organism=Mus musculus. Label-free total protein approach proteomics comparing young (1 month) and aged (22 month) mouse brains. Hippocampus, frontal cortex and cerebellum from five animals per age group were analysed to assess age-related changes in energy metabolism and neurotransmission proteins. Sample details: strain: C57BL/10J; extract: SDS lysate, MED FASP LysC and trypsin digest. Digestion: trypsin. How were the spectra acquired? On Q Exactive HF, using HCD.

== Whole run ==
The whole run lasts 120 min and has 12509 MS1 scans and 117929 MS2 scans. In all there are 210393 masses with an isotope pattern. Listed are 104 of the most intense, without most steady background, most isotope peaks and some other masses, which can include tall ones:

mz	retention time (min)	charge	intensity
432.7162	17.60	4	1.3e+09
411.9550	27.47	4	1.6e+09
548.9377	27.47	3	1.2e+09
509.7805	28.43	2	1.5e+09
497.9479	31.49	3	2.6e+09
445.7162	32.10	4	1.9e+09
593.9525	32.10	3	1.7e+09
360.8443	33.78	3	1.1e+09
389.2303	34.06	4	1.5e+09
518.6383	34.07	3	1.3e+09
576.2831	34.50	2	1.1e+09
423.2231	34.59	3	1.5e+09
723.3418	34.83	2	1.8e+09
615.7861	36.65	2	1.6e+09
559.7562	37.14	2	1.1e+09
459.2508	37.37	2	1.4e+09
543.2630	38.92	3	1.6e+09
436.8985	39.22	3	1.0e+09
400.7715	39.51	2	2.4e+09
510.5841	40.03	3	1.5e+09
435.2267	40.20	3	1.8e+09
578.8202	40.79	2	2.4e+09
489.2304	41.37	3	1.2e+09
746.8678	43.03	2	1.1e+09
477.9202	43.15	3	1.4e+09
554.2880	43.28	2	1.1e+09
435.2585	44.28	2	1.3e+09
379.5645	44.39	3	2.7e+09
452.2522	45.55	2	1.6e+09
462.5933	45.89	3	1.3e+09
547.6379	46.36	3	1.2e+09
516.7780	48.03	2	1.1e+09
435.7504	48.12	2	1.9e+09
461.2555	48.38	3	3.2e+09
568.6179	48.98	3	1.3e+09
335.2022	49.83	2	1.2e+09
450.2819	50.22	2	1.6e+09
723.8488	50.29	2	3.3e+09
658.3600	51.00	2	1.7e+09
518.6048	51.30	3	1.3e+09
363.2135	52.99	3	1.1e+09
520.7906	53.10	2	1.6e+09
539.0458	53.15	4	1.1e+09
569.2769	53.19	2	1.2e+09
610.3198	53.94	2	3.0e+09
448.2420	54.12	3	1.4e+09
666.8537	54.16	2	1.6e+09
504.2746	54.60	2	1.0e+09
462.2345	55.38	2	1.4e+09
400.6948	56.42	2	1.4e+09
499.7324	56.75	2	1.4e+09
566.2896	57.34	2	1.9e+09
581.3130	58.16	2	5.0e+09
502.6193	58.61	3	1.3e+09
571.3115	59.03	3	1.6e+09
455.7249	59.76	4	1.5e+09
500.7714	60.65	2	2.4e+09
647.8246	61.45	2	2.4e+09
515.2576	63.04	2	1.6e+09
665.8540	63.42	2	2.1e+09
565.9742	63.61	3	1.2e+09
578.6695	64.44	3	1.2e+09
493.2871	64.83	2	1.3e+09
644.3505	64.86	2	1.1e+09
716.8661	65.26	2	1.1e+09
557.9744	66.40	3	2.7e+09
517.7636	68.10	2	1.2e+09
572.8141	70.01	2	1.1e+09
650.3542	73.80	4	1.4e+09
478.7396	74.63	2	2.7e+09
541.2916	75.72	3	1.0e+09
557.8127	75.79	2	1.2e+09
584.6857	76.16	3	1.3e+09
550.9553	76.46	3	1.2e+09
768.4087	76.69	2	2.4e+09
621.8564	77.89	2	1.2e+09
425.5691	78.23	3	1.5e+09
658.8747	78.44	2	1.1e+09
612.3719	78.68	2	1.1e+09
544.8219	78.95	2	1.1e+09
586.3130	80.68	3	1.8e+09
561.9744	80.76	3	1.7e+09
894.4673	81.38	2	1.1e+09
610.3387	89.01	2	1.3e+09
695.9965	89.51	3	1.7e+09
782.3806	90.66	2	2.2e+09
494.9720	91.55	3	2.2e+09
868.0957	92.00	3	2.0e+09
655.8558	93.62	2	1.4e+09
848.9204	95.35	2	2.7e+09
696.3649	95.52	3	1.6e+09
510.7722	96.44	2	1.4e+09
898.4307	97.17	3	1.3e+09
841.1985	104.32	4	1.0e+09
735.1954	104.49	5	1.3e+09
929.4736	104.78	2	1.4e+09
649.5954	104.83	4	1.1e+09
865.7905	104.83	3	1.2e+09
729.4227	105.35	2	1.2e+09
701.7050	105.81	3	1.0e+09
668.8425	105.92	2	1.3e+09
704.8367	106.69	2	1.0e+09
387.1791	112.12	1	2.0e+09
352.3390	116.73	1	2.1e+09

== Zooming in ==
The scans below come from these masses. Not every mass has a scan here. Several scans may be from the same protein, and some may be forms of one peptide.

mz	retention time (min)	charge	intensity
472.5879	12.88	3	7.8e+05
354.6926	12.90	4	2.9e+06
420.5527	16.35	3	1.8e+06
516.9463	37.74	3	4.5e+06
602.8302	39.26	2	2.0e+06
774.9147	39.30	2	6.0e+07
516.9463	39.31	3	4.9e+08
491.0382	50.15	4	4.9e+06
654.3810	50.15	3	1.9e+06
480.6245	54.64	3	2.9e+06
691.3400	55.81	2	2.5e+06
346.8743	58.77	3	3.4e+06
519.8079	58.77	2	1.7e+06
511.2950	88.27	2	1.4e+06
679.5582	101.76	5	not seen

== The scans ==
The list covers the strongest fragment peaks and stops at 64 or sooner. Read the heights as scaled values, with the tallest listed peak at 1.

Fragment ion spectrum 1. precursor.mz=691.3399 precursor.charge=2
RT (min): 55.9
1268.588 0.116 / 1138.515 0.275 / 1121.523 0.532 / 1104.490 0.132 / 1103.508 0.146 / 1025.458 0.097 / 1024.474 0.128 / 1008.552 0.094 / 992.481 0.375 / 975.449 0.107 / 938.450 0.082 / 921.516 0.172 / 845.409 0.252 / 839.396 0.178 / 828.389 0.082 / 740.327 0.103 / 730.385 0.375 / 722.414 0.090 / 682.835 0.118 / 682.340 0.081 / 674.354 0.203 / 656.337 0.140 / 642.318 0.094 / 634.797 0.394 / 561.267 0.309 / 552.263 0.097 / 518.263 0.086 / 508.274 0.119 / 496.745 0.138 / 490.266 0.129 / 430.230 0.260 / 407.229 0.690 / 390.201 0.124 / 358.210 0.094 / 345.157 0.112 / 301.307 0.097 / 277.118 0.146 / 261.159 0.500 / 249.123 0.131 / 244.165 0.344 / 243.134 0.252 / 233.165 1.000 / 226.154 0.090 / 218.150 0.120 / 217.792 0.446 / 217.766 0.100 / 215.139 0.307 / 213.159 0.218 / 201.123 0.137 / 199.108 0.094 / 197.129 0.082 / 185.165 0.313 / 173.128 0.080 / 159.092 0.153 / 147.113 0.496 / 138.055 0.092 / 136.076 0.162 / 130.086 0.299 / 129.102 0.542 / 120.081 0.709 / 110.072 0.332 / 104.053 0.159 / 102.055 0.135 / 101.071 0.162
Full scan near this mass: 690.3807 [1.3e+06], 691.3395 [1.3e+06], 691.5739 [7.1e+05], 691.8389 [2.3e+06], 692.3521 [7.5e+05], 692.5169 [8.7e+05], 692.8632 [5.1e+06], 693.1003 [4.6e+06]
Best hit: LFEFDTRDNPK
Chance of being right: 99%
Source protein: WD repeat domain phosphoinositide-interacting protein 4 (Wdr45, Q91VM3)
Annotation:
1268.588 0.116 (y10) / 1138.515 0.275 (b9) / 1121.523 0.532 (y9) / 1104.490 0.132 (y9-NH3) / 1103.508 0.146 (y9-H2O) / 1025.458 0.097 (?) / 1024.474 0.128 (b8) / 1008.552 0.094 (?) / 992.481 0.375 (y8) / 975.449 0.107 (y8-NH3) / 938.450 0.082 (?) / 921.516 0.172 (?) / 845.409 0.252 (y7) / 839.396 0.178 (?) / 828.389 0.082 (y7-NH3) / 740.327 0.103 (?) / 730.385 0.375 (y6) / 722.414 0.090 (?) / 682.835 0.118 (prec-NH3^2+) / 682.340 0.081 (prec-H2O^2+) / 674.354 0.203 (?) / 656.337 0.140 (?) / 642.318 0.094 (?) / 634.797 0.394 (y10^2+) / 561.267 0.309 (y9^2+) / 552.263 0.097 (y9-H2O^2+) / 518.263 0.086 (?) / 508.274 0.119 (?) / 496.745 0.138 (y8^2+) / 490.266 0.129 (?) / 430.230 0.260 (?) / 407.229 0.690 (?) / 390.201 0.124 (b3) / 358.210 0.094 (y3) / 345.157 0.112 (?) / 301.307 0.097 (?) / 277.118 0.146 (int. FE) / 261.159 0.500 (b2) / 249.123 0.131 (int. FE-CO) / 244.165 0.344 (y2) / 243.134 0.252 (?) / 233.165 1.000 (a2) / 226.154 0.090 (y2-H2O) / 218.150 0.120 (?) / 217.792 0.446 (?) / 217.766 0.100 (?) / 215.139 0.307 (?) / 213.159 0.218 (?) / 201.123 0.137 (?) / 199.108 0.094 (?) / 197.129 0.082 (?) / 185.165 0.313 (?) / 173.128 0.080 (?) / 159.092 0.153 (?) / 147.113 0.496 (y1) / 138.055 0.092 (?) / 136.076 0.162 (?) / 130.086 0.299 (y1-NH3) / 129.102 0.542 (y1-H2O) / 120.081 0.709 (imm F) / 110.072 0.332 (?) / 104.053 0.159 (?) / 102.055 0.135 (imm E) / 101.071 0.162 (?)

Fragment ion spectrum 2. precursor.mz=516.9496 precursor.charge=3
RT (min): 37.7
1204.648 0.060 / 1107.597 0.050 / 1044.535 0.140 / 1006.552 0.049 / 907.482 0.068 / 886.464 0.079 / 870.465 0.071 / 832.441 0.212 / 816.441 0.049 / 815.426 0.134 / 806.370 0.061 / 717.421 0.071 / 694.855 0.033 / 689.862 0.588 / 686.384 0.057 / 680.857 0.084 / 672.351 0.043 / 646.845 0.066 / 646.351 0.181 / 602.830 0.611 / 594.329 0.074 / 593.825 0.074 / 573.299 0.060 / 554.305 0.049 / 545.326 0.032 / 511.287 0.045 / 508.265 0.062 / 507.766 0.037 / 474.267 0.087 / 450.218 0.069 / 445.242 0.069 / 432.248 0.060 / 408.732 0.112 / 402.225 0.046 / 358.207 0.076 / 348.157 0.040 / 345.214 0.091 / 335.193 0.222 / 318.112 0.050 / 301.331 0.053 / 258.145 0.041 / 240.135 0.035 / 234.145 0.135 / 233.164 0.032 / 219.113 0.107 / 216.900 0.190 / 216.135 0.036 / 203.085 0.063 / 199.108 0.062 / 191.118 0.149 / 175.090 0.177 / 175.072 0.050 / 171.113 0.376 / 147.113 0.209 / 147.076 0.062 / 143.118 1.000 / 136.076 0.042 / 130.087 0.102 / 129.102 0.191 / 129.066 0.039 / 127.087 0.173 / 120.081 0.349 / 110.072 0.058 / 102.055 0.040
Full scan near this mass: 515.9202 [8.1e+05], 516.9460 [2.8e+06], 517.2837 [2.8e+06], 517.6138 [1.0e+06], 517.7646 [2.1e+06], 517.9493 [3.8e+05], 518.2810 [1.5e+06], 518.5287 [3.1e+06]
Best hit: AVSSPTVSRLTDTSK
Chance of being right: 90%
Source protein: Tubulin polymerization-promoting protein (Tppp, Q7TQD2)
Annotation:
1204.648 0.060 (y11) / 1107.597 0.050 (y10) / 1044.535 0.140 (?) / 1006.552 0.049 (y9) / 907.482 0.068 (y8) / 886.464 0.079 (?) / 870.465 0.071 (?) / 832.441 0.212 (?) / 816.441 0.049 (?) / 815.426 0.134 (?) / 806.370 0.061 (?) / 717.421 0.071 (?) / 694.855 0.033 (?) / 689.862 0.588 (y13^2+) / 686.384 0.057 (?) / 680.857 0.084 (y13-H2O^2+) / 672.351 0.043 (?) / 646.845 0.066 (?) / 646.351 0.181 (y12^2+) / 602.830 0.611 (y11^2+) / 594.329 0.074 (y11-H2O^2+ isotope) / 593.825 0.074 (y11-H2O^2+) / 573.299 0.060 (?) / 554.305 0.049 (y10^2+) / 545.326 0.032 (?) / 511.287 0.045 (?) / 508.265 0.062 (?) / 507.766 0.037 (?) / 474.267 0.087 (?) / 450.218 0.069 (y4) / 445.242 0.069 (y8-H2O^2+) / 432.248 0.060 (?) / 408.732 0.112 (?) / 402.225 0.046 (?) / 358.207 0.076 (?) / 348.157 0.040 (?) / 345.214 0.091 (?) / 335.193 0.222 (y3) / 318.112 0.050 (?) / 301.331 0.053 (?) / 258.145 0.041 (b3) / 240.135 0.035 (b3-H2O) / 234.145 0.135 (y2) / 233.164 0.032 (?) / 219.113 0.107 (?) / 216.900 0.190 (?) / 216.135 0.036 (y2-H2O) / 203.085 0.063 (?) / 199.108 0.062 (int. PT) / 191.118 0.149 (?) / 175.090 0.177 (?) / 175.072 0.050 (int. SS) / 171.113 0.376 (b2) / 147.113 0.209 (y1) / 147.076 0.062 (int. SS-CO) / 143.118 1.000 (a2) / 136.076 0.042 (?) / 130.087 0.102 (y1-NH3) / 129.102 0.191 (y1-H2O) / 129.066 0.039 (?) / 127.087 0.173 (?) / 120.081 0.349 (?) / 110.072 0.058 (?) / 102.055 0.040 (?)
Likely interfering peptide: FAELQSPNK/2 at m/z 517.27, with b2 219.113, b3 348.157, y3 358.207, y5 573.299, y6 686.384, y7 815.426, y8 886.464

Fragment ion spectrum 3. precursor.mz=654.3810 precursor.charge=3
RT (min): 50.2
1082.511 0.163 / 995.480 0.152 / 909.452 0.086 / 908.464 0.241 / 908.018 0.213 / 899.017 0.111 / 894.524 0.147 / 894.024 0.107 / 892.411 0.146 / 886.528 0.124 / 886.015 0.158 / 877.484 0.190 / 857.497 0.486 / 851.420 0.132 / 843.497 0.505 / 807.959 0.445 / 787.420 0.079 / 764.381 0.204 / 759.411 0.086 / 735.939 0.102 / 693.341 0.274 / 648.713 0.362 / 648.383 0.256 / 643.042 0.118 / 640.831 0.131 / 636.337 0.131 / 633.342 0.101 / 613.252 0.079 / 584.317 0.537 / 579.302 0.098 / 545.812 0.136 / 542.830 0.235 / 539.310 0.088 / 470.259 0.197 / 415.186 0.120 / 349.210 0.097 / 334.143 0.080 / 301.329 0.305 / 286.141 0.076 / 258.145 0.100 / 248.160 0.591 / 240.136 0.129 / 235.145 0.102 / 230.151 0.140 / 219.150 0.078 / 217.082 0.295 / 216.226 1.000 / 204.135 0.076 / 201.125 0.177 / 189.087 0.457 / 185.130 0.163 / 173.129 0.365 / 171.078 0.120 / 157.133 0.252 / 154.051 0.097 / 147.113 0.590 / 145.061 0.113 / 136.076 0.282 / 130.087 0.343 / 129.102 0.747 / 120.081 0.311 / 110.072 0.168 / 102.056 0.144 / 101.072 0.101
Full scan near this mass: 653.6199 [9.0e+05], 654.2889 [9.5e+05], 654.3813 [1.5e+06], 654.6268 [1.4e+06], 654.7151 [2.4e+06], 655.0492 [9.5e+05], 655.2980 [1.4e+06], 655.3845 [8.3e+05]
Best hit: EVHRLIEGRAPVISGVTK
Chance of being right: 90%
Source protein: Tubulin polymerization-promoting protein (Tppp, Q7TQD2)
Annotation:
1082.511 0.163 (?) / 995.480 0.152 (?) / 909.452 0.086 (?) / 908.464 0.241 (?) / 908.018 0.213 (b17^2+) / 899.017 0.111 (b17-H2O^2+) / 894.524 0.147 (?) / 894.024 0.107 (?) / 892.411 0.146 (?) / 886.528 0.124 (?) / 886.015 0.158 (?) / 877.484 0.190 (b7) / 857.497 0.486 (b16^2+) / 851.420 0.132 (?) / 843.497 0.505 (?) / 807.959 0.445 (b15^2+) / 787.420 0.079 (?) / 764.381 0.204 (?) / 759.411 0.086 (?) / 735.939 0.102 (b13^2+) / 693.341 0.274 (?) / 648.713 0.362 (prec-NH3^3+) / 648.383 0.256 (prec-H2O^3+) / 643.042 0.118 (?) / 640.831 0.131 (?) / 636.337 0.131 (?) / 633.342 0.101 (?) / 613.252 0.079 (?) / 584.317 0.537 (?) / 579.302 0.098 (?) / 545.812 0.136 (b9^2+) / 542.830 0.235 (y11^2+) / 539.310 0.088 (?) / 470.259 0.197 (?) / 415.186 0.120 (?) / 349.210 0.097 (?) / 334.143 0.080 (?) / 301.329 0.305 (?) / 286.141 0.076 (?) / 258.145 0.100 (int. ISG) / 248.160 0.591 (y2) / 240.136 0.129 (int. ISG-H2O) / 235.145 0.102 (?) / 230.151 0.140 (y2-H2O) / 219.150 0.078 (?) / 217.082 0.295 (?) / 216.226 1.000 (?) / 204.135 0.076 (?) / 201.125 0.177 (a2) / 189.087 0.457 (?) / 185.130 0.163 (?) / 173.129 0.365 (?) / 171.078 0.120 (?) / 157.133 0.252 (?) / 154.051 0.097 (?) / 147.113 0.590 (y1) / 145.061 0.113 (?) / 136.076 0.282 (?) / 130.087 0.343 (y1-NH3) / 129.102 0.747 (y1-H2O) / 120.081 0.311 (?) / 110.072 0.168 (imm H) / 102.056 0.144 (a1) / 101.072 0.101 (?)

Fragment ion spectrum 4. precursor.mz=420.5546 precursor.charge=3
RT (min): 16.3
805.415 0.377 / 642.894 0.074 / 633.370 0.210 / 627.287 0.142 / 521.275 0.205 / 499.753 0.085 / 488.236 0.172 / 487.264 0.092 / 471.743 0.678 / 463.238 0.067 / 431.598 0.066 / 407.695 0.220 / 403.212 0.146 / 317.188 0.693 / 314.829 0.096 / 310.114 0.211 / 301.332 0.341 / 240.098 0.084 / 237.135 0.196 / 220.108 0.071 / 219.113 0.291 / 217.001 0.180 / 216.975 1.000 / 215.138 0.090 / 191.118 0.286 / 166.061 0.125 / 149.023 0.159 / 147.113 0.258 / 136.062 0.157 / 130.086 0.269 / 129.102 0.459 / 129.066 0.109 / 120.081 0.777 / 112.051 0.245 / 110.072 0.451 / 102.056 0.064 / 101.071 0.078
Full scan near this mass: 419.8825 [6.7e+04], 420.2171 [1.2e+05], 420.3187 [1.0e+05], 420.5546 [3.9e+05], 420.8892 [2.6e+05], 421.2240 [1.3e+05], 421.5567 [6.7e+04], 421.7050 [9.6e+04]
Best hit: FAVHGDTRATGK
Chance of being right: 90%
Source protein: Tubulin polymerization-promoting protein (Tppp, Q7TQD2)
Annotation:
805.415 0.377 (y8) / 642.894 0.074 (?) / 633.370 0.210 (y6) / 627.287 0.142 (b6) / 521.275 0.205 (y10^2+) / 499.753 0.085 (?) / 488.236 0.172 (?) / 487.264 0.092 (?) / 471.743 0.678 (y9^2+) / 463.238 0.067 (?) / 431.598 0.066 (?) / 407.695 0.220 (?) / 403.212 0.146 (y8^2+) / 317.188 0.693 (y6^2+) / 314.829 0.096 (y9^3+) / 310.114 0.211 (int. HGD) / 301.332 0.341 (?) / 240.098 0.084 (?) / 237.135 0.196 (int. VH) / 220.108 0.071 (?) / 219.113 0.291 (b2) / 217.001 0.180 (?) / 216.975 1.000 (?) / 215.138 0.090 (?) / 191.118 0.286 (a2) / 166.061 0.125 (?) / 149.023 0.159 (?) / 147.113 0.258 (y1) / 136.062 0.157 (?) / 130.086 0.269 (y1-NH3) / 129.102 0.459 (y1-H2O) / 129.066 0.109 (?) / 120.081 0.777 (imm F) / 112.051 0.245 (?) / 110.072 0.451 (imm H) / 102.056 0.064 (?) / 101.071 0.078 (?)

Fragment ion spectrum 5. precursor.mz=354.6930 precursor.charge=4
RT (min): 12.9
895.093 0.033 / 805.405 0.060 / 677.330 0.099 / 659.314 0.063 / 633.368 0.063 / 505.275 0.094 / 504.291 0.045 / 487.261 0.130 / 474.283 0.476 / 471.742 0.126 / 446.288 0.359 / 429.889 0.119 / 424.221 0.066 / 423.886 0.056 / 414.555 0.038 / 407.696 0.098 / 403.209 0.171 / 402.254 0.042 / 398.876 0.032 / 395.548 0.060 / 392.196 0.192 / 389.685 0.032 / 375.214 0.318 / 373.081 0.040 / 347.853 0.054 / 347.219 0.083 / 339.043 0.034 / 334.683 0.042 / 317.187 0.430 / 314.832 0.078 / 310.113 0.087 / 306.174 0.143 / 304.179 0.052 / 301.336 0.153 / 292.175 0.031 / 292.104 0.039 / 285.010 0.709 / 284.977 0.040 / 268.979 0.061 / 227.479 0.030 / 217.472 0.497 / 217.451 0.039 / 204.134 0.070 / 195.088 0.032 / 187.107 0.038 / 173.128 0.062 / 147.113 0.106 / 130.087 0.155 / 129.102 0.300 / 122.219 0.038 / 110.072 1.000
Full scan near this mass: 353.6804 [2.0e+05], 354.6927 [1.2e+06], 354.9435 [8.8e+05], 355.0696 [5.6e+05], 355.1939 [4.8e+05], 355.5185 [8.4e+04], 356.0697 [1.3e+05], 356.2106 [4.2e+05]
Against scan 4, this peptide measures about 156.10 Da heavier. The peaks in common include that scan's y1, y6, y6^2+, y8^2+, y9^2+ and y9^3+. Moved by the same mass: that scan's b2 to 375.214 (b3 here).
Best hit: RFAVHGDTRATGK
Chance of being right: 99%
Source protein: Tubulin polymerization-promoting protein (Tppp, Q7TQD2)
Annotation:
895.093 0.033 (?) / 805.405 0.060 (?) / 677.330 0.099 (?) / 659.314 0.063 (?) / 633.368 0.063 (y6) / 505.275 0.094 (?) / 504.291 0.045 (?) / 487.261 0.130 (?) / 474.283 0.476 (b4) / 471.742 0.126 (y9^2+) / 446.288 0.359 (a4) / 429.889 0.119 (?) / 424.221 0.066 (b12^3+ isotope) / 423.886 0.056 (b12^3+) / 414.555 0.038 (?) / 407.696 0.098 (?) / 403.209 0.171 (y8^2+) / 402.254 0.042 (?) / 398.876 0.032 (?) / 395.548 0.060 (?) / 392.196 0.192 (b7^2+) / 389.685 0.032 (?) / 375.214 0.318 (b3) / 373.081 0.040 (?) / 347.853 0.054 (y10^3+) / 347.219 0.083 (a3) / 339.043 0.034 (?) / 334.683 0.042 (b6^2+) / 317.187 0.430 (y6^2+) / 314.832 0.078 (y9^3+) / 310.113 0.087 (int. HGD) / 306.174 0.143 (b5^2+) / 304.179 0.052 (b2) / 301.336 0.153 (?) / 292.175 0.031 (?) / 292.104 0.039 (?) / 285.010 0.709 (?) / 284.977 0.040 (?) / 268.979 0.061 (?) / 227.479 0.030 (?) / 217.472 0.497 (?) / 217.451 0.039 (?) / 204.134 0.070 (y2) / 195.088 0.032 (int. HG) / 187.107 0.038 (y2-NH3) / 173.128 0.062 (?) / 147.113 0.106 (y1) / 130.087 0.155 (y1-NH3) / 129.102 0.300 (y1-H2O) / 122.219 0.038 (?) / 110.072 1.000 (imm H)

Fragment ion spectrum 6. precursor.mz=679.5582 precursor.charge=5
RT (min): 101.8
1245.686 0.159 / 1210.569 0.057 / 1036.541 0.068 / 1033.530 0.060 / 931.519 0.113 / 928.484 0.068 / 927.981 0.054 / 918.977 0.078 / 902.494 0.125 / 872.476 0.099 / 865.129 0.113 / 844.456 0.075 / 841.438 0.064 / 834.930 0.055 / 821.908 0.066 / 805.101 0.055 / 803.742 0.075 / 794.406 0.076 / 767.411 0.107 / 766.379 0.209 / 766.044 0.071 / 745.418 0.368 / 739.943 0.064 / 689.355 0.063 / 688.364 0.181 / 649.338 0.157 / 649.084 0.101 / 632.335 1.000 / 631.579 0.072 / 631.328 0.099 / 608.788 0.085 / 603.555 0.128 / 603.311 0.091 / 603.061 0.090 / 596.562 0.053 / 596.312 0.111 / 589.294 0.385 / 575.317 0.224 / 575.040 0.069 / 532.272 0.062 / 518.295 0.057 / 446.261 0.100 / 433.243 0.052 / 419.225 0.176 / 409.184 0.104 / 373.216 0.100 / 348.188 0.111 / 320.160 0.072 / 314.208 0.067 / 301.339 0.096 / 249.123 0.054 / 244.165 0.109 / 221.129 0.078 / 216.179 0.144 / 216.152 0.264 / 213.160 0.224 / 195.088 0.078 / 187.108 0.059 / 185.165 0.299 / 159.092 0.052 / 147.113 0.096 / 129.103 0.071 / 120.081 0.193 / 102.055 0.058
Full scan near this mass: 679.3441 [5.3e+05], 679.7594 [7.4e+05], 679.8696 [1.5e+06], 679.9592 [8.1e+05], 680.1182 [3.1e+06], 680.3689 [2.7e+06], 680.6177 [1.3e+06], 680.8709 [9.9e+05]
Best hit: GHLDHEQVGSVGLVEMLHRSNLLALVGGGSSPK
Chance of being right: 90%
Source protein: WD repeat domain phosphoinositide-interacting protein 4 (Wdr45, Q91VM3)
Annotation:
1245.686 0.159 (?) / 1210.569 0.057 (?) / 1036.541 0.068 (?) / 1033.530 0.060 (?) / 931.519 0.113 (?) / 928.484 0.068 (?) / 927.981 0.054 (?) / 918.977 0.078 (?) / 902.494 0.125 (y27^3+) / 872.476 0.099 (y10) / 865.129 0.113 (b24^3+) / 844.456 0.075 (?) / 841.438 0.064 (b23^3+) / 834.930 0.055 (?) / 821.908 0.066 (?) / 805.101 0.055 (?) / 803.742 0.075 (b22^3+) / 794.406 0.076 (?) / 767.411 0.107 (?) / 766.379 0.209 (?) / 766.044 0.071 (b21^3+) / 745.418 0.368 (?) / 739.943 0.064 (?) / 689.355 0.063 (?) / 688.364 0.181 (y8) / 649.338 0.157 (?) / 649.084 0.101 (?) / 632.335 1.000 (?) / 631.579 0.072 (?) / 631.328 0.099 (?) / 608.788 0.085 (b12^2+) / 603.555 0.128 (?) / 603.311 0.091 (?) / 603.061 0.090 (?) / 596.562 0.053 (?) / 596.312 0.111 (?) / 589.294 0.385 (y7) / 575.317 0.224 (?) / 575.040 0.069 (?) / 532.272 0.062 (y6) / 518.295 0.057 (?) / 446.261 0.100 (?) / 433.243 0.052 (?) / 419.225 0.176 (?) / 409.184 0.104 (b7^2+) / 373.216 0.100 (?) / 348.188 0.111 (?) / 320.160 0.072 (?) / 314.208 0.067 (?) / 301.339 0.096 (?) / 249.123 0.054 (?) / 244.165 0.109 (y2) / 221.129 0.078 (?) / 216.179 0.144 (?) / 216.152 0.264 (?) / 213.160 0.224 (?) / 195.088 0.078 (b2) / 187.108 0.059 (?) / 185.165 0.299 (?) / 159.092 0.052 (?) / 147.113 0.096 (y1) / 129.103 0.071 (y1-H2O) / 120.081 0.193 (?) / 102.055 0.058 (imm E)
Likely interfering peptide: VLTFALSEEVRPQDTVSVIGGVAGGSK/4 at m/z 679.87, with b2 213.160, b3 314.208, y4 348.188, y5 419.225, y6 518.295, y7 575.317, y8 632.335, y9 745.418, y11 931.519, b11 1245.686

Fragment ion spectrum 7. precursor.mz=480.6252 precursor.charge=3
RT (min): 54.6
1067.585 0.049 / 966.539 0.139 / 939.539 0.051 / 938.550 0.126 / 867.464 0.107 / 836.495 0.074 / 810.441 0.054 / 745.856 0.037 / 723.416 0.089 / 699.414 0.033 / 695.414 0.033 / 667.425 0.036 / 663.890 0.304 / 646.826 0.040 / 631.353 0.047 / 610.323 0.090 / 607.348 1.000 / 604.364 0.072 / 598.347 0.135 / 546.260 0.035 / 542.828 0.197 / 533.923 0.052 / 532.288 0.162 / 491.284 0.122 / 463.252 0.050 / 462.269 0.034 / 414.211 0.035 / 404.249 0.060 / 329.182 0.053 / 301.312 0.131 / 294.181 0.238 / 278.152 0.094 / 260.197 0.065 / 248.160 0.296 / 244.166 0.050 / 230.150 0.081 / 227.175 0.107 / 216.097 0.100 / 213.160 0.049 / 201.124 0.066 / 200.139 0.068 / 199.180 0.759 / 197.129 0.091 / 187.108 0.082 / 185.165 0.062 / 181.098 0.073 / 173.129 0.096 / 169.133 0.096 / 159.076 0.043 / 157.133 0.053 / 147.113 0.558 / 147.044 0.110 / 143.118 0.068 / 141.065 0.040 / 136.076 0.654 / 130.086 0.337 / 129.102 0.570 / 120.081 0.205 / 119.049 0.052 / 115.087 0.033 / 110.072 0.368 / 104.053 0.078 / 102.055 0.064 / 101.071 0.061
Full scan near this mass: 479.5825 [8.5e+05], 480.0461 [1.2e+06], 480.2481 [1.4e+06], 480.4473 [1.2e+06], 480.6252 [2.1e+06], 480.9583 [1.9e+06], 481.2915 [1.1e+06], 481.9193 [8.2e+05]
Against scan 3, this peptide measures about 521.27 Da lighter. Shared peaks include scan 3's y1, y2 and y11^2+.
Best hit: LIEGRAPVISGVTK
Chance of being right: 99%
Source protein: Tubulin polymerization-promoting protein (Tppp, Q7TQD2)
Annotation:
1067.585 0.049 (?) / 966.539 0.139 (?) / 939.539 0.051 (?) / 938.550 0.126 (?) / 867.464 0.107 (?) / 836.495 0.074 (b8) / 810.441 0.054 (?) / 745.856 0.037 (?) / 723.416 0.089 (?) / 699.414 0.033 (?) / 695.414 0.033 (?) / 667.425 0.036 (?) / 663.890 0.304 (y13^2+) / 646.826 0.040 (?) / 631.353 0.047 (?) / 610.323 0.090 (?) / 607.348 1.000 (y12^2+) / 604.364 0.072 (y6) / 598.347 0.135 (y12-H2O^2+) / 546.260 0.035 (?) / 542.828 0.197 (y11^2+) / 533.923 0.052 (?) / 532.288 0.162 (?) / 491.284 0.122 (y5) / 463.252 0.050 (?) / 462.269 0.034 (?) / 414.211 0.035 (int. EGRA) / 404.249 0.060 (y4) / 329.182 0.053 (?) / 301.312 0.131 (?) / 294.181 0.238 (?) / 278.152 0.094 (?) / 260.197 0.065 (?) / 248.160 0.296 (y2) / 244.166 0.050 (?) / 230.150 0.081 (y2-H2O) / 227.175 0.107 (b2) / 216.097 0.100 (?) / 213.160 0.049 (int. VI) / 201.124 0.066 (int. IS) / 200.139 0.068 (?) / 199.180 0.759 (a2) / 197.129 0.091 (int. PV) / 187.108 0.082 (?) / 185.165 0.062 (int. VI-CO) / 181.098 0.073 (?) / 173.129 0.096 (int. IS-CO) / 169.133 0.096 (int. PV-CO) / 159.076 0.043 (?) / 157.133 0.053 (?) / 147.113 0.558 (y1) / 147.044 0.110 (?) / 143.118 0.068 (?) / 141.065 0.040 (?) / 136.076 0.654 (?) / 130.086 0.337 (y1-NH3) / 129.102 0.570 (y1-H2O) / 120.081 0.205 (?) / 119.049 0.052 (?) / 115.087 0.033 (?) / 110.072 0.368 (?) / 104.053 0.078 (?) / 102.055 0.064 (imm E) / 101.071 0.061 (?)

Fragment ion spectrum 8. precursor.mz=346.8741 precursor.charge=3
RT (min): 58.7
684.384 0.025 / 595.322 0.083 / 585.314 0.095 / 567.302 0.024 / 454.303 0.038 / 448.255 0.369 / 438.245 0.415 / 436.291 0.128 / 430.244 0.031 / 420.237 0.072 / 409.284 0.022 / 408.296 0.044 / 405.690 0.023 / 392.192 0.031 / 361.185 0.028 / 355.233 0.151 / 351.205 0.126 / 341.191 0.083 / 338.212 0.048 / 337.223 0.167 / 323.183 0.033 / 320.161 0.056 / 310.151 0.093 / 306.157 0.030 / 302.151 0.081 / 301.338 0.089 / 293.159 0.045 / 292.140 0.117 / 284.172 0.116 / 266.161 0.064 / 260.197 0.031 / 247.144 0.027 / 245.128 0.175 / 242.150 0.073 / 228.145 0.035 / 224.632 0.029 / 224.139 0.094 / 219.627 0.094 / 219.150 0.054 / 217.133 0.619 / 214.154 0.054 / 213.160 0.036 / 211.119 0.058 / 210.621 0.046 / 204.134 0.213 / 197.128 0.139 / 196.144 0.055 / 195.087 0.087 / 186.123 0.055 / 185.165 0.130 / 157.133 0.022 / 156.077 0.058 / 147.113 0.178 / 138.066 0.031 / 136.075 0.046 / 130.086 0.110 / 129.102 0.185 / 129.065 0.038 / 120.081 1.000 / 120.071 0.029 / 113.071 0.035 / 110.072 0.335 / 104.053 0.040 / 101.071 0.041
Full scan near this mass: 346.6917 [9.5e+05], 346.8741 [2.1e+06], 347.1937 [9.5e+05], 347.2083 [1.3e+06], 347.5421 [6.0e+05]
Best hit: QLLVFPGHK
Chance of being right: 99%
Source protein: WD repeat domain phosphoinositide-interacting protein 4 (Wdr45, Q91VM3)
Annotation:
684.384 0.025 (y6) / 595.322 0.083 (?) / 585.314 0.095 (y5) / 567.302 0.024 (?) / 454.303 0.038 (b4) / 448.255 0.369 (?) / 438.245 0.415 (y4) / 436.291 0.128 (b4-H2O) / 430.244 0.031 (?) / 420.237 0.072 (y4-H2O) / 409.284 0.022 (?) / 408.296 0.044 (?) / 405.690 0.023 (?) / 392.192 0.031 (?) / 361.185 0.028 (?) / 355.233 0.151 (b3) / 351.205 0.126 (?) / 341.191 0.083 (y3) / 338.212 0.048 (?) / 337.223 0.167 (b3-H2O) / 323.183 0.033 (y3-H2O) / 320.161 0.056 (?) / 310.151 0.093 (?) / 306.157 0.030 (?) / 302.151 0.081 (int. FPG) / 301.338 0.089 (?) / 293.159 0.045 (y5^2+) / 292.140 0.117 (int. PGH) / 284.172 0.116 (y2) / 266.161 0.064 (y2-H2O) / 260.197 0.031 (?) / 247.144 0.027 (int. VF) / 245.128 0.175 (int. FP) / 242.150 0.073 (b2) / 228.145 0.035 (?) / 224.632 0.029 (?) / 224.139 0.094 (b2-H2O) / 219.627 0.094 (y4^2+) / 219.150 0.054 (int. VF-CO) / 217.133 0.619 (int. FP-CO) / 214.154 0.054 (a2) / 213.160 0.036 (int. LV) / 211.119 0.058 (?) / 210.621 0.046 (?) / 204.134 0.213 (?) / 197.128 0.139 (?) / 196.144 0.055 (?) / 195.087 0.087 (int. GH) / 186.123 0.055 (?) / 185.165 0.130 (int. LV-CO) / 157.133 0.022 (?) / 156.077 0.058 (?) / 147.113 0.178 (y1) / 138.066 0.031 (?) / 136.075 0.046 (?) / 130.086 0.110 (y1-NH3) / 129.102 0.185 (y1-H2O) / 129.065 0.038 (?) / 120.081 1.000 (imm F) / 120.071 0.029 (?) / 113.071 0.035 (?) / 110.072 0.335 (imm H) / 104.053 0.040 (?) / 101.071 0.041 (a1)

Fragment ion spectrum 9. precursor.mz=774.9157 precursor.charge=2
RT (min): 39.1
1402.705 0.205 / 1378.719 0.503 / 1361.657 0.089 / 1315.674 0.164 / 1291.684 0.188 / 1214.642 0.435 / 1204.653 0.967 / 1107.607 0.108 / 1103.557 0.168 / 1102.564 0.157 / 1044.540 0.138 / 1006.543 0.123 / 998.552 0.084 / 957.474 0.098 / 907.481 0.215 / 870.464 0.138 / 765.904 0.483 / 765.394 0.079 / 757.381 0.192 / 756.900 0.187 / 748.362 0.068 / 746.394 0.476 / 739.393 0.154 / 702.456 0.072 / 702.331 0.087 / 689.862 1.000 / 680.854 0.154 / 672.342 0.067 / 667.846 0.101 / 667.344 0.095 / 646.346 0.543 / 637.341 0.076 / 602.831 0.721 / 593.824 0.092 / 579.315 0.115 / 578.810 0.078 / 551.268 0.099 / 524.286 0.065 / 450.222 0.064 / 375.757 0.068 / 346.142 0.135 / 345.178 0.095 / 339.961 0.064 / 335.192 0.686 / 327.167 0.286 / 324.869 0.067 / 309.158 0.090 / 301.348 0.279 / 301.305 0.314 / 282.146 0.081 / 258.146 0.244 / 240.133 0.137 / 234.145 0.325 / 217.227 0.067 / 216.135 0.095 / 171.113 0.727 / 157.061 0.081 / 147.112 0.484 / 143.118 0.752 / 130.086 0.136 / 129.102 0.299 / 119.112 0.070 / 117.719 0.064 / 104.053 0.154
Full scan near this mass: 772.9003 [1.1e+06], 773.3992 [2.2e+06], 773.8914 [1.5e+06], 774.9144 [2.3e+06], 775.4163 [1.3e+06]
The same neutral mass as scan 2, in a different charge state. Recurring here: scan 2's y4, y8, y9, y10, y11, y11^2+, y12^2+ and y13^2+.
Best hit: AVSSPTVSRLTDTSK
Chance of being right: 99%
Source protein: Tubulin polymerization-promoting protein (Tppp, Q7TQD2)
Annotation:
1402.705 0.205 (b14) / 1378.719 0.503 (y13) / 1361.657 0.089 (?) / 1315.674 0.164 (b13) / 1291.684 0.188 (y12) / 1214.642 0.435 (b12) / 1204.653 0.967 (y11) / 1107.607 0.108 (y10) / 1103.557 0.168 (?) / 1102.564 0.157 (?) / 1044.540 0.138 (?) / 1006.543 0.123 (y9) / 998.552 0.084 (b10) / 957.474 0.098 (?) / 907.481 0.215 (y8) / 870.464 0.138 (?) / 765.904 0.483 (prec-H2O^2+) / 765.394 0.079 (?) / 757.381 0.192 (?) / 756.900 0.187 (?) / 748.362 0.068 (?) / 746.394 0.476 (?) / 739.393 0.154 (y14^2+) / 702.456 0.072 (?) / 702.331 0.087 (?) / 689.862 1.000 (y13^2+) / 680.854 0.154 (y13-H2O^2+) / 672.342 0.067 (?) / 667.846 0.101 (?) / 667.344 0.095 (?) / 646.346 0.543 (y12^2+) / 637.341 0.076 (y12-H2O^2+) / 602.831 0.721 (y11^2+) / 593.824 0.092 (y11-H2O^2+) / 579.315 0.115 (?) / 578.810 0.078 (?) / 551.268 0.099 (y5) / 524.286 0.065 (?) / 450.222 0.064 (y4) / 375.757 0.068 (?) / 346.142 0.135 (?) / 345.178 0.095 (b4) / 339.961 0.064 (?) / 335.192 0.686 (y3) / 327.167 0.286 (b4-H2O) / 324.869 0.067 (?) / 309.158 0.090 (?) / 301.348 0.279 (?) / 301.305 0.314 (?) / 282.146 0.081 (?) / 258.146 0.244 (b3) / 240.133 0.137 (b3-H2O) / 234.145 0.325 (y2) / 217.227 0.067 (?) / 216.135 0.095 (y2-H2O) / 171.113 0.727 (b2) / 157.061 0.081 (?) / 147.112 0.484 (y1) / 143.118 0.752 (a2) / 130.086 0.136 (y1-NH3) / 129.102 0.299 (y1-H2O) / 119.112 0.070 (?) / 117.719 0.064 (?) / 104.053 0.154 (?)

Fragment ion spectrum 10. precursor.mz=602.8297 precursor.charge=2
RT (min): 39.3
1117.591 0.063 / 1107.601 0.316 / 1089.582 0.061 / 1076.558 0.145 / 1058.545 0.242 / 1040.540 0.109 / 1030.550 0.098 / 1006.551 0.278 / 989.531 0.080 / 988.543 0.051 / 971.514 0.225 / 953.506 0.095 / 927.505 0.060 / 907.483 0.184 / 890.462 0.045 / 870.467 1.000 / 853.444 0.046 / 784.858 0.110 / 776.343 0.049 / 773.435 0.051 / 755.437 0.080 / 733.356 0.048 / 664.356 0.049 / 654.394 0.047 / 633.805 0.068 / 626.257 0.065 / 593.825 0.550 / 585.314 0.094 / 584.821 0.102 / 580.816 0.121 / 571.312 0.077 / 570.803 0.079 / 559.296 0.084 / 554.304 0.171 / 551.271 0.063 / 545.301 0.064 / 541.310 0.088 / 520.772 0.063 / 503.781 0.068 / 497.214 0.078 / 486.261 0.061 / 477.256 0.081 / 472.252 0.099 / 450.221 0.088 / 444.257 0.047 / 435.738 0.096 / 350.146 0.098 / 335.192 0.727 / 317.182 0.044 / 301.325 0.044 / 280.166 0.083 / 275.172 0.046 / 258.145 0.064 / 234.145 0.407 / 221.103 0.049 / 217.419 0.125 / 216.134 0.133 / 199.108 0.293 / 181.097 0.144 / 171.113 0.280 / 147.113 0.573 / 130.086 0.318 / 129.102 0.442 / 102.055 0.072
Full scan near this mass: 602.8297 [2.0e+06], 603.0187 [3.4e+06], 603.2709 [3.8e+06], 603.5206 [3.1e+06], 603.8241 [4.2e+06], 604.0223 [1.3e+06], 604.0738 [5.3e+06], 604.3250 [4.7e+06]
Against scan 9, this peptide measures about 344.17 Da lighter. Shared peaks include scan 9's y1, y2, y3, y4, y5, y8, y9 and y10. Shifted by that mass: that scan's b10 to 654.394 (b6 here), b12 to 870.467 (b8 here), b13 to 971.514 (b9 here), b14 to 1058.545 (b10 here).
Best hit: PTVSRLTDTSK
Chance of being right: 99%
Source protein: Tubulin polymerization-promoting protein (Tppp, Q7TQD2)
Annotation:
1117.591 0.063 (?) / 1107.601 0.316 (y10) / 1089.582 0.061 (y10-H2O) / 1076.558 0.145 (?) / 1058.545 0.242 (b10) / 1040.540 0.109 (b10-H2O) / 1030.550 0.098 (a10) / 1006.551 0.278 (y9) / 989.531 0.080 (y9-NH3) / 988.543 0.051 (y9-H2O) / 971.514 0.225 (b9) / 953.506 0.095 (b9-H2O) / 927.505 0.060 (?) / 907.483 0.184 (y8) / 890.462 0.045 (y8-NH3) / 870.467 1.000 (b8) / 853.444 0.046 (b8-NH3) / 784.858 0.110 (?) / 776.343 0.049 (?) / 773.435 0.051 (?) / 755.437 0.080 (b7) / 733.356 0.048 (?) / 664.356 0.049 (y6) / 654.394 0.047 (b6) / 633.805 0.068 (?) / 626.257 0.065 (?) / 593.825 0.550 (prec-H2O^2+) / 585.314 0.094 (?) / 584.821 0.102 (?) / 580.816 0.121 (?) / 571.312 0.077 (?) / 570.803 0.079 (?) / 559.296 0.084 (?) / 554.304 0.171 (y10^2+) / 551.271 0.063 (y5) / 545.301 0.064 (y10-H2O^2+) / 541.310 0.088 (b5) / 520.772 0.063 (b10-H2O^2+) / 503.781 0.068 (y9^2+) / 497.214 0.078 (?) / 486.261 0.061 (b9^2+) / 477.256 0.081 (b9-H2O^2+) / 472.252 0.099 (?) / 450.221 0.088 (y4) / 444.257 0.047 (int. TVSR) / 435.738 0.096 (b8^2+) / 350.146 0.098 (?) / 335.192 0.727 (y3) / 317.182 0.044 (y3-H2O) / 301.325 0.044 (?) / 280.166 0.083 (b3-H2O) / 275.172 0.046 (?) / 258.145 0.064 (?) / 234.145 0.407 (y2) / 221.103 0.049 (?) / 217.419 0.125 (?) / 216.134 0.133 (y2-H2O) / 199.108 0.293 (b2) / 181.097 0.144 (b2-H2O) / 171.113 0.280 (a2) / 147.113 0.573 (y1) / 130.086 0.318 (y1-NH3) / 129.102 0.442 (y1-H2O) / 102.055 0.072 (?)

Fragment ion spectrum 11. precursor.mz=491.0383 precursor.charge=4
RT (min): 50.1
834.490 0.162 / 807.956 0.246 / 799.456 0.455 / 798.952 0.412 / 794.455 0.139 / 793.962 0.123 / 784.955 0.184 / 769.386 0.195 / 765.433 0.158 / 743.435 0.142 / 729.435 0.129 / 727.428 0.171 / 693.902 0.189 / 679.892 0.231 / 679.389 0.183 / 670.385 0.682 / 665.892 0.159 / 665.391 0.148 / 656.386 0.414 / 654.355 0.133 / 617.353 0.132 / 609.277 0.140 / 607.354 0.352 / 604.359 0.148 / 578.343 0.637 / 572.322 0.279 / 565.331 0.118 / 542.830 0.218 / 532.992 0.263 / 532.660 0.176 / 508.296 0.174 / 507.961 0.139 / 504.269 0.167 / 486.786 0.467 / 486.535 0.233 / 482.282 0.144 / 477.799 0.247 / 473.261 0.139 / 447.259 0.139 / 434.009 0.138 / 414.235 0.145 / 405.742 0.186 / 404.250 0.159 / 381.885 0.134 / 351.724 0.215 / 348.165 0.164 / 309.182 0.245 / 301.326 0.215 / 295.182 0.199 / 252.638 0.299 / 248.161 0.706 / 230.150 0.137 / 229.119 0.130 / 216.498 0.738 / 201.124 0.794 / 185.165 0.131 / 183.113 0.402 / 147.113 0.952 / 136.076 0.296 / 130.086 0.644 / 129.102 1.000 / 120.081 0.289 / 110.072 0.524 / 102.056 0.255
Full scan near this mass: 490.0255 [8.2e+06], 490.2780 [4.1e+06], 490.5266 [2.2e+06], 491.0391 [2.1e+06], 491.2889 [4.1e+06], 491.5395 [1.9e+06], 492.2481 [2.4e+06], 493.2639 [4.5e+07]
The same neutral mass as scan 3, in a different charge state and at about the same time. Recurring here: that scan's b15^2+, y1, y2 and y11^2+.
Best hit: EVHRLIEGRAPVISGVTK
Chance of being right: 99%
Source protein: Tubulin polymerization-promoting protein (Tppp, Q7TQD2)
Annotation:
834.490 0.162 (?) / 807.956 0.246 (b15^2+) / 799.456 0.455 (b15-H2O^2+ isotope) / 798.952 0.412 (b15-H2O^2+) / 794.455 0.139 (?) / 793.962 0.123 (?) / 784.955 0.184 (?) / 769.386 0.195 (?) / 765.433 0.158 (?) / 743.435 0.142 (?) / 729.435 0.129 (?) / 727.428 0.171 (?) / 693.902 0.189 (?) / 679.892 0.231 (b12^2+ isotope) / 679.389 0.183 (b12^2+) / 670.385 0.682 (b12-H2O^2+) / 665.892 0.159 (?) / 665.391 0.148 (?) / 656.386 0.414 (?) / 654.355 0.133 (?) / 617.353 0.132 (b5-H2O) / 609.277 0.140 (?) / 607.354 0.352 (y12^2+) / 604.359 0.148 (?) / 578.343 0.637 (y16^3+) / 572.322 0.279 (b10-H2O^2+) / 565.331 0.118 (?) / 542.830 0.218 (y11^2+) / 532.992 0.263 (y15^3+ isotope) / 532.660 0.176 (y15^3+) / 508.296 0.174 (?) / 507.961 0.139 (?) / 504.269 0.167 (b4-H2O) / 486.786 0.467 (prec-NH3^4+) / 486.535 0.233 (prec-H2O^4+) / 482.282 0.144 (?) / 477.799 0.247 (?) / 473.261 0.139 (?) / 447.259 0.139 (?) / 434.009 0.138 (y16^4+) / 414.235 0.145 (?) / 405.742 0.186 (?) / 404.250 0.159 (y4) / 381.885 0.134 (?) / 351.724 0.215 (?) / 348.165 0.164 (b3-H2O) / 309.182 0.245 (b5-H2O^2+) / 301.326 0.215 (?) / 295.182 0.199 (?) / 252.638 0.299 (b4-H2O^2+) / 248.161 0.706 (y2) / 230.150 0.137 (y2-H2O) / 229.119 0.130 (b2) / 216.498 0.738 (?) / 201.124 0.794 (a2) / 185.165 0.131 (?) / 183.113 0.402 (?) / 147.113 0.952 (y1) / 136.076 0.296 (?) / 130.086 0.644 (y1-NH3) / 129.102 1.000 (y1-H2O) / 120.081 0.289 (?) / 110.072 0.524 (imm H) / 102.056 0.255 (a1)

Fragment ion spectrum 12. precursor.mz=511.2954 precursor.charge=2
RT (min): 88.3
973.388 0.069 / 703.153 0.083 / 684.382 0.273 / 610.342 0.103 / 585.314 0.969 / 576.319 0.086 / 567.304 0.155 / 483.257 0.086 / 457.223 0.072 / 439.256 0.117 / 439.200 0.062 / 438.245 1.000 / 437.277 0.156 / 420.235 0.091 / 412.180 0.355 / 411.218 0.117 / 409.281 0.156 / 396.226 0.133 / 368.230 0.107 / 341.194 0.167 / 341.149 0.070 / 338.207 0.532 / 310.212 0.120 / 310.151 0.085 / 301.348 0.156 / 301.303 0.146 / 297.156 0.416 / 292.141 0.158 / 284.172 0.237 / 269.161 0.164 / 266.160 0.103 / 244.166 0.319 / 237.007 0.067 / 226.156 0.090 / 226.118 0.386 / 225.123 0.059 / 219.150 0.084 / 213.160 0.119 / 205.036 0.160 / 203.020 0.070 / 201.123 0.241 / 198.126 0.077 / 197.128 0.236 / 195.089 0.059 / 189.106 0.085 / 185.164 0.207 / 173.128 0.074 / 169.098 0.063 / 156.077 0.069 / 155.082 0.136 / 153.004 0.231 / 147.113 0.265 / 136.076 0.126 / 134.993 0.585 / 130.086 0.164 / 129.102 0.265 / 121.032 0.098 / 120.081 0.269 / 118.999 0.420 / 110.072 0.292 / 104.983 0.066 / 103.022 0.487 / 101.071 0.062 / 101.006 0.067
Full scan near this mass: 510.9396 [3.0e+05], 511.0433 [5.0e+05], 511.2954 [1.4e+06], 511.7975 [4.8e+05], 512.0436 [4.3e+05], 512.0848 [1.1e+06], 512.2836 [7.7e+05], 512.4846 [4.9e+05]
Compared with scan 8, this peptide measures about 17.02 Da lighter. Shared peaks include scan 8's y1, y2, y3, y4, y5 and y6. Moved by the same mass: scan 8's b2 to 225.123, b3 to 338.207, b4 to 437.277.
Best hit: [Gln->pyro-Glu]-QLLVFPGHK
Chance of being right: 99%
Source protein: WD repeat domain phosphoinositide-interacting protein 4 (Wdr45, Q91VM3)
Annotation:
973.388 0.069 (?) / 703.153 0.083 (?) / 684.382 0.273 (y6) / 610.342 0.103 (?) / 585.314 0.969 (y5) / 576.319 0.086 (?) / 567.304 0.155 (?) / 483.257 0.086 (?) / 457.223 0.072 (?) / 439.256 0.117 (?) / 439.200 0.062 (?) / 438.245 1.000 (y4) / 437.277 0.156 (b4) / 420.235 0.091 (y4-H2O) / 412.180 0.355 (?) / 411.218 0.117 (?) / 409.281 0.156 (a4) / 396.226 0.133 (?) / 368.230 0.107 (?) / 341.194 0.167 (y3) / 341.149 0.070 (?) / 338.207 0.532 (b3) / 310.212 0.120 (a3) / 310.151 0.085 (?) / 301.348 0.156 (?) / 301.303 0.146 (?) / 297.156 0.416 (?) / 292.141 0.158 (int. PGH) / 284.172 0.237 (y2) / 269.161 0.164 (?) / 266.160 0.103 (y2-H2O) / 244.166 0.319 (?) / 237.007 0.067 (?) / 226.156 0.090 (?) / 226.118 0.386 (?) / 225.123 0.059 (b2) / 219.150 0.084 (?) / 213.160 0.119 (?) / 205.036 0.160 (?) / 203.020 0.070 (?) / 201.123 0.241 (?) / 198.126 0.077 (?) / 197.128 0.236 (a2) / 195.089 0.059 (?) / 189.106 0.085 (?) / 185.164 0.207 (?) / 173.128 0.074 (?) / 169.098 0.063 (?) / 156.077 0.069 (?) / 155.082 0.136 (?) / 153.004 0.231 (?) / 147.113 0.265 (y1) / 136.076 0.126 (?) / 134.993 0.585 (?) / 130.086 0.164 (y1-NH3) / 129.102 0.265 (y1-H2O) / 121.032 0.098 (?) / 120.081 0.269 (imm F) / 118.999 0.420 (?) / 110.072 0.292 (imm H) / 104.983 0.066 (?) / 103.022 0.487 (?) / 101.071 0.062 (imm Q) / 101.006 0.067 (?)

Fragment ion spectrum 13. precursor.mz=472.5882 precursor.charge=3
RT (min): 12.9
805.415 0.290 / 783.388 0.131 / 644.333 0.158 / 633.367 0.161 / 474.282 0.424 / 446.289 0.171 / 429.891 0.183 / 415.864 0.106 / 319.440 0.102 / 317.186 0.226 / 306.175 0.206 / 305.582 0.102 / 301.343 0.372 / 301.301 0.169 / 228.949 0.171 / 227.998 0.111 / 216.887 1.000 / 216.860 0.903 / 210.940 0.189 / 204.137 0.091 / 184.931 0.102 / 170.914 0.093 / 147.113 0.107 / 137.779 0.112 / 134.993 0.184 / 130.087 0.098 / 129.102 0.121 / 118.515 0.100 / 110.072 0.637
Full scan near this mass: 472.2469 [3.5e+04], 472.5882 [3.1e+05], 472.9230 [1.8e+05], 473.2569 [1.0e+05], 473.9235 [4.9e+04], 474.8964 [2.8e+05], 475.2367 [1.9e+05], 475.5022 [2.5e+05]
The same neutral mass as scan 5, at another charge and at about the same time. Shared peaks include that scan's b4, b5^2+, y1, y2, y6 and y6^2+.
Best hit: RFAVHGDTRATGK
Chance of being right: 90%
Source protein: Tubulin polymerization-promoting protein (Tppp, Q7TQD2)
Annotation:
805.415 0.290 (y8) / 783.388 0.131 (b7) / 644.333 0.158 (?) / 633.367 0.161 (y6) / 474.282 0.424 (b4) / 446.289 0.171 (a4) / 429.891 0.183 (?) / 415.864 0.106 (?) / 319.440 0.102 (?) / 317.186 0.226 (y6^2+) / 306.175 0.206 (b5^2+) / 305.582 0.102 (?) / 301.343 0.372 (?) / 301.301 0.169 (?) / 228.949 0.171 (?) / 227.998 0.111 (?) / 216.887 1.000 (?) / 216.860 0.903 (?) / 210.940 0.189 (?) / 204.137 0.091 (y2) / 184.931 0.102 (?) / 170.914 0.093 (?) / 147.113 0.107 (y1) / 137.779 0.112 (?) / 134.993 0.184 (?) / 130.087 0.098 (y1-NH3) / 129.102 0.121 (y1-H2O) / 118.515 0.100 (?) / 110.072 0.637 (imm H)

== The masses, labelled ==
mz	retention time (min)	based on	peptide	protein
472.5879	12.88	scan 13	RFAVHGDTRATGK	Tppp
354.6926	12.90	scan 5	RFAVHGDTRATGK	Tppp
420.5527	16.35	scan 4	FAVHGDTRATGK	Tppp
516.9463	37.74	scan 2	AVSSPTVSRLTDTSK	Tppp
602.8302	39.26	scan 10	PTVSRLTDTSK	Tppp
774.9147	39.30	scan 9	AVSSPTVSRLTDTSK	Tppp
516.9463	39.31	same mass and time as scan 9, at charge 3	AVSSPTVSRLTDTSK	Tppp
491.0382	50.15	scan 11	EVHRLIEGRAPVISGVTK	Tppp
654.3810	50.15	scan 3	EVHRLIEGRAPVISGVTK	Tppp
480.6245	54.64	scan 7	LIEGRAPVISGVTK	Tppp
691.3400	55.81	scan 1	LFEFDTRDNPK	Wdr45
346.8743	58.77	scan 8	QLLVFPGHK	Wdr45
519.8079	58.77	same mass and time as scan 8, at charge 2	QLLVFPGHK	Wdr45
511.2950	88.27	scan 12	[Gln->pyro-Glu]-QLLVFPGHK	Wdr45
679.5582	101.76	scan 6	GHLDHEQVGSVGLVEMLHRSNLLALVGGGSSPK	Wdr45

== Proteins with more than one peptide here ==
- Scans 1, 6, 8 and 12: 3 peptides of WD repeat domain phosphoinositide-interacting protein 4 (Wdr45, Q91VM3). These scans cover residues 41-73, 135-145 and 157-165 of its 360 residues.
- Scans 2, 3, 4, 5, 7, 9, 10, 11 and 13: 6 peptides of Tubulin polymerization-promoting protein (Tppp, Q7TQD2). These scans cover residues 56-68 and 138-170 of its 218 residues.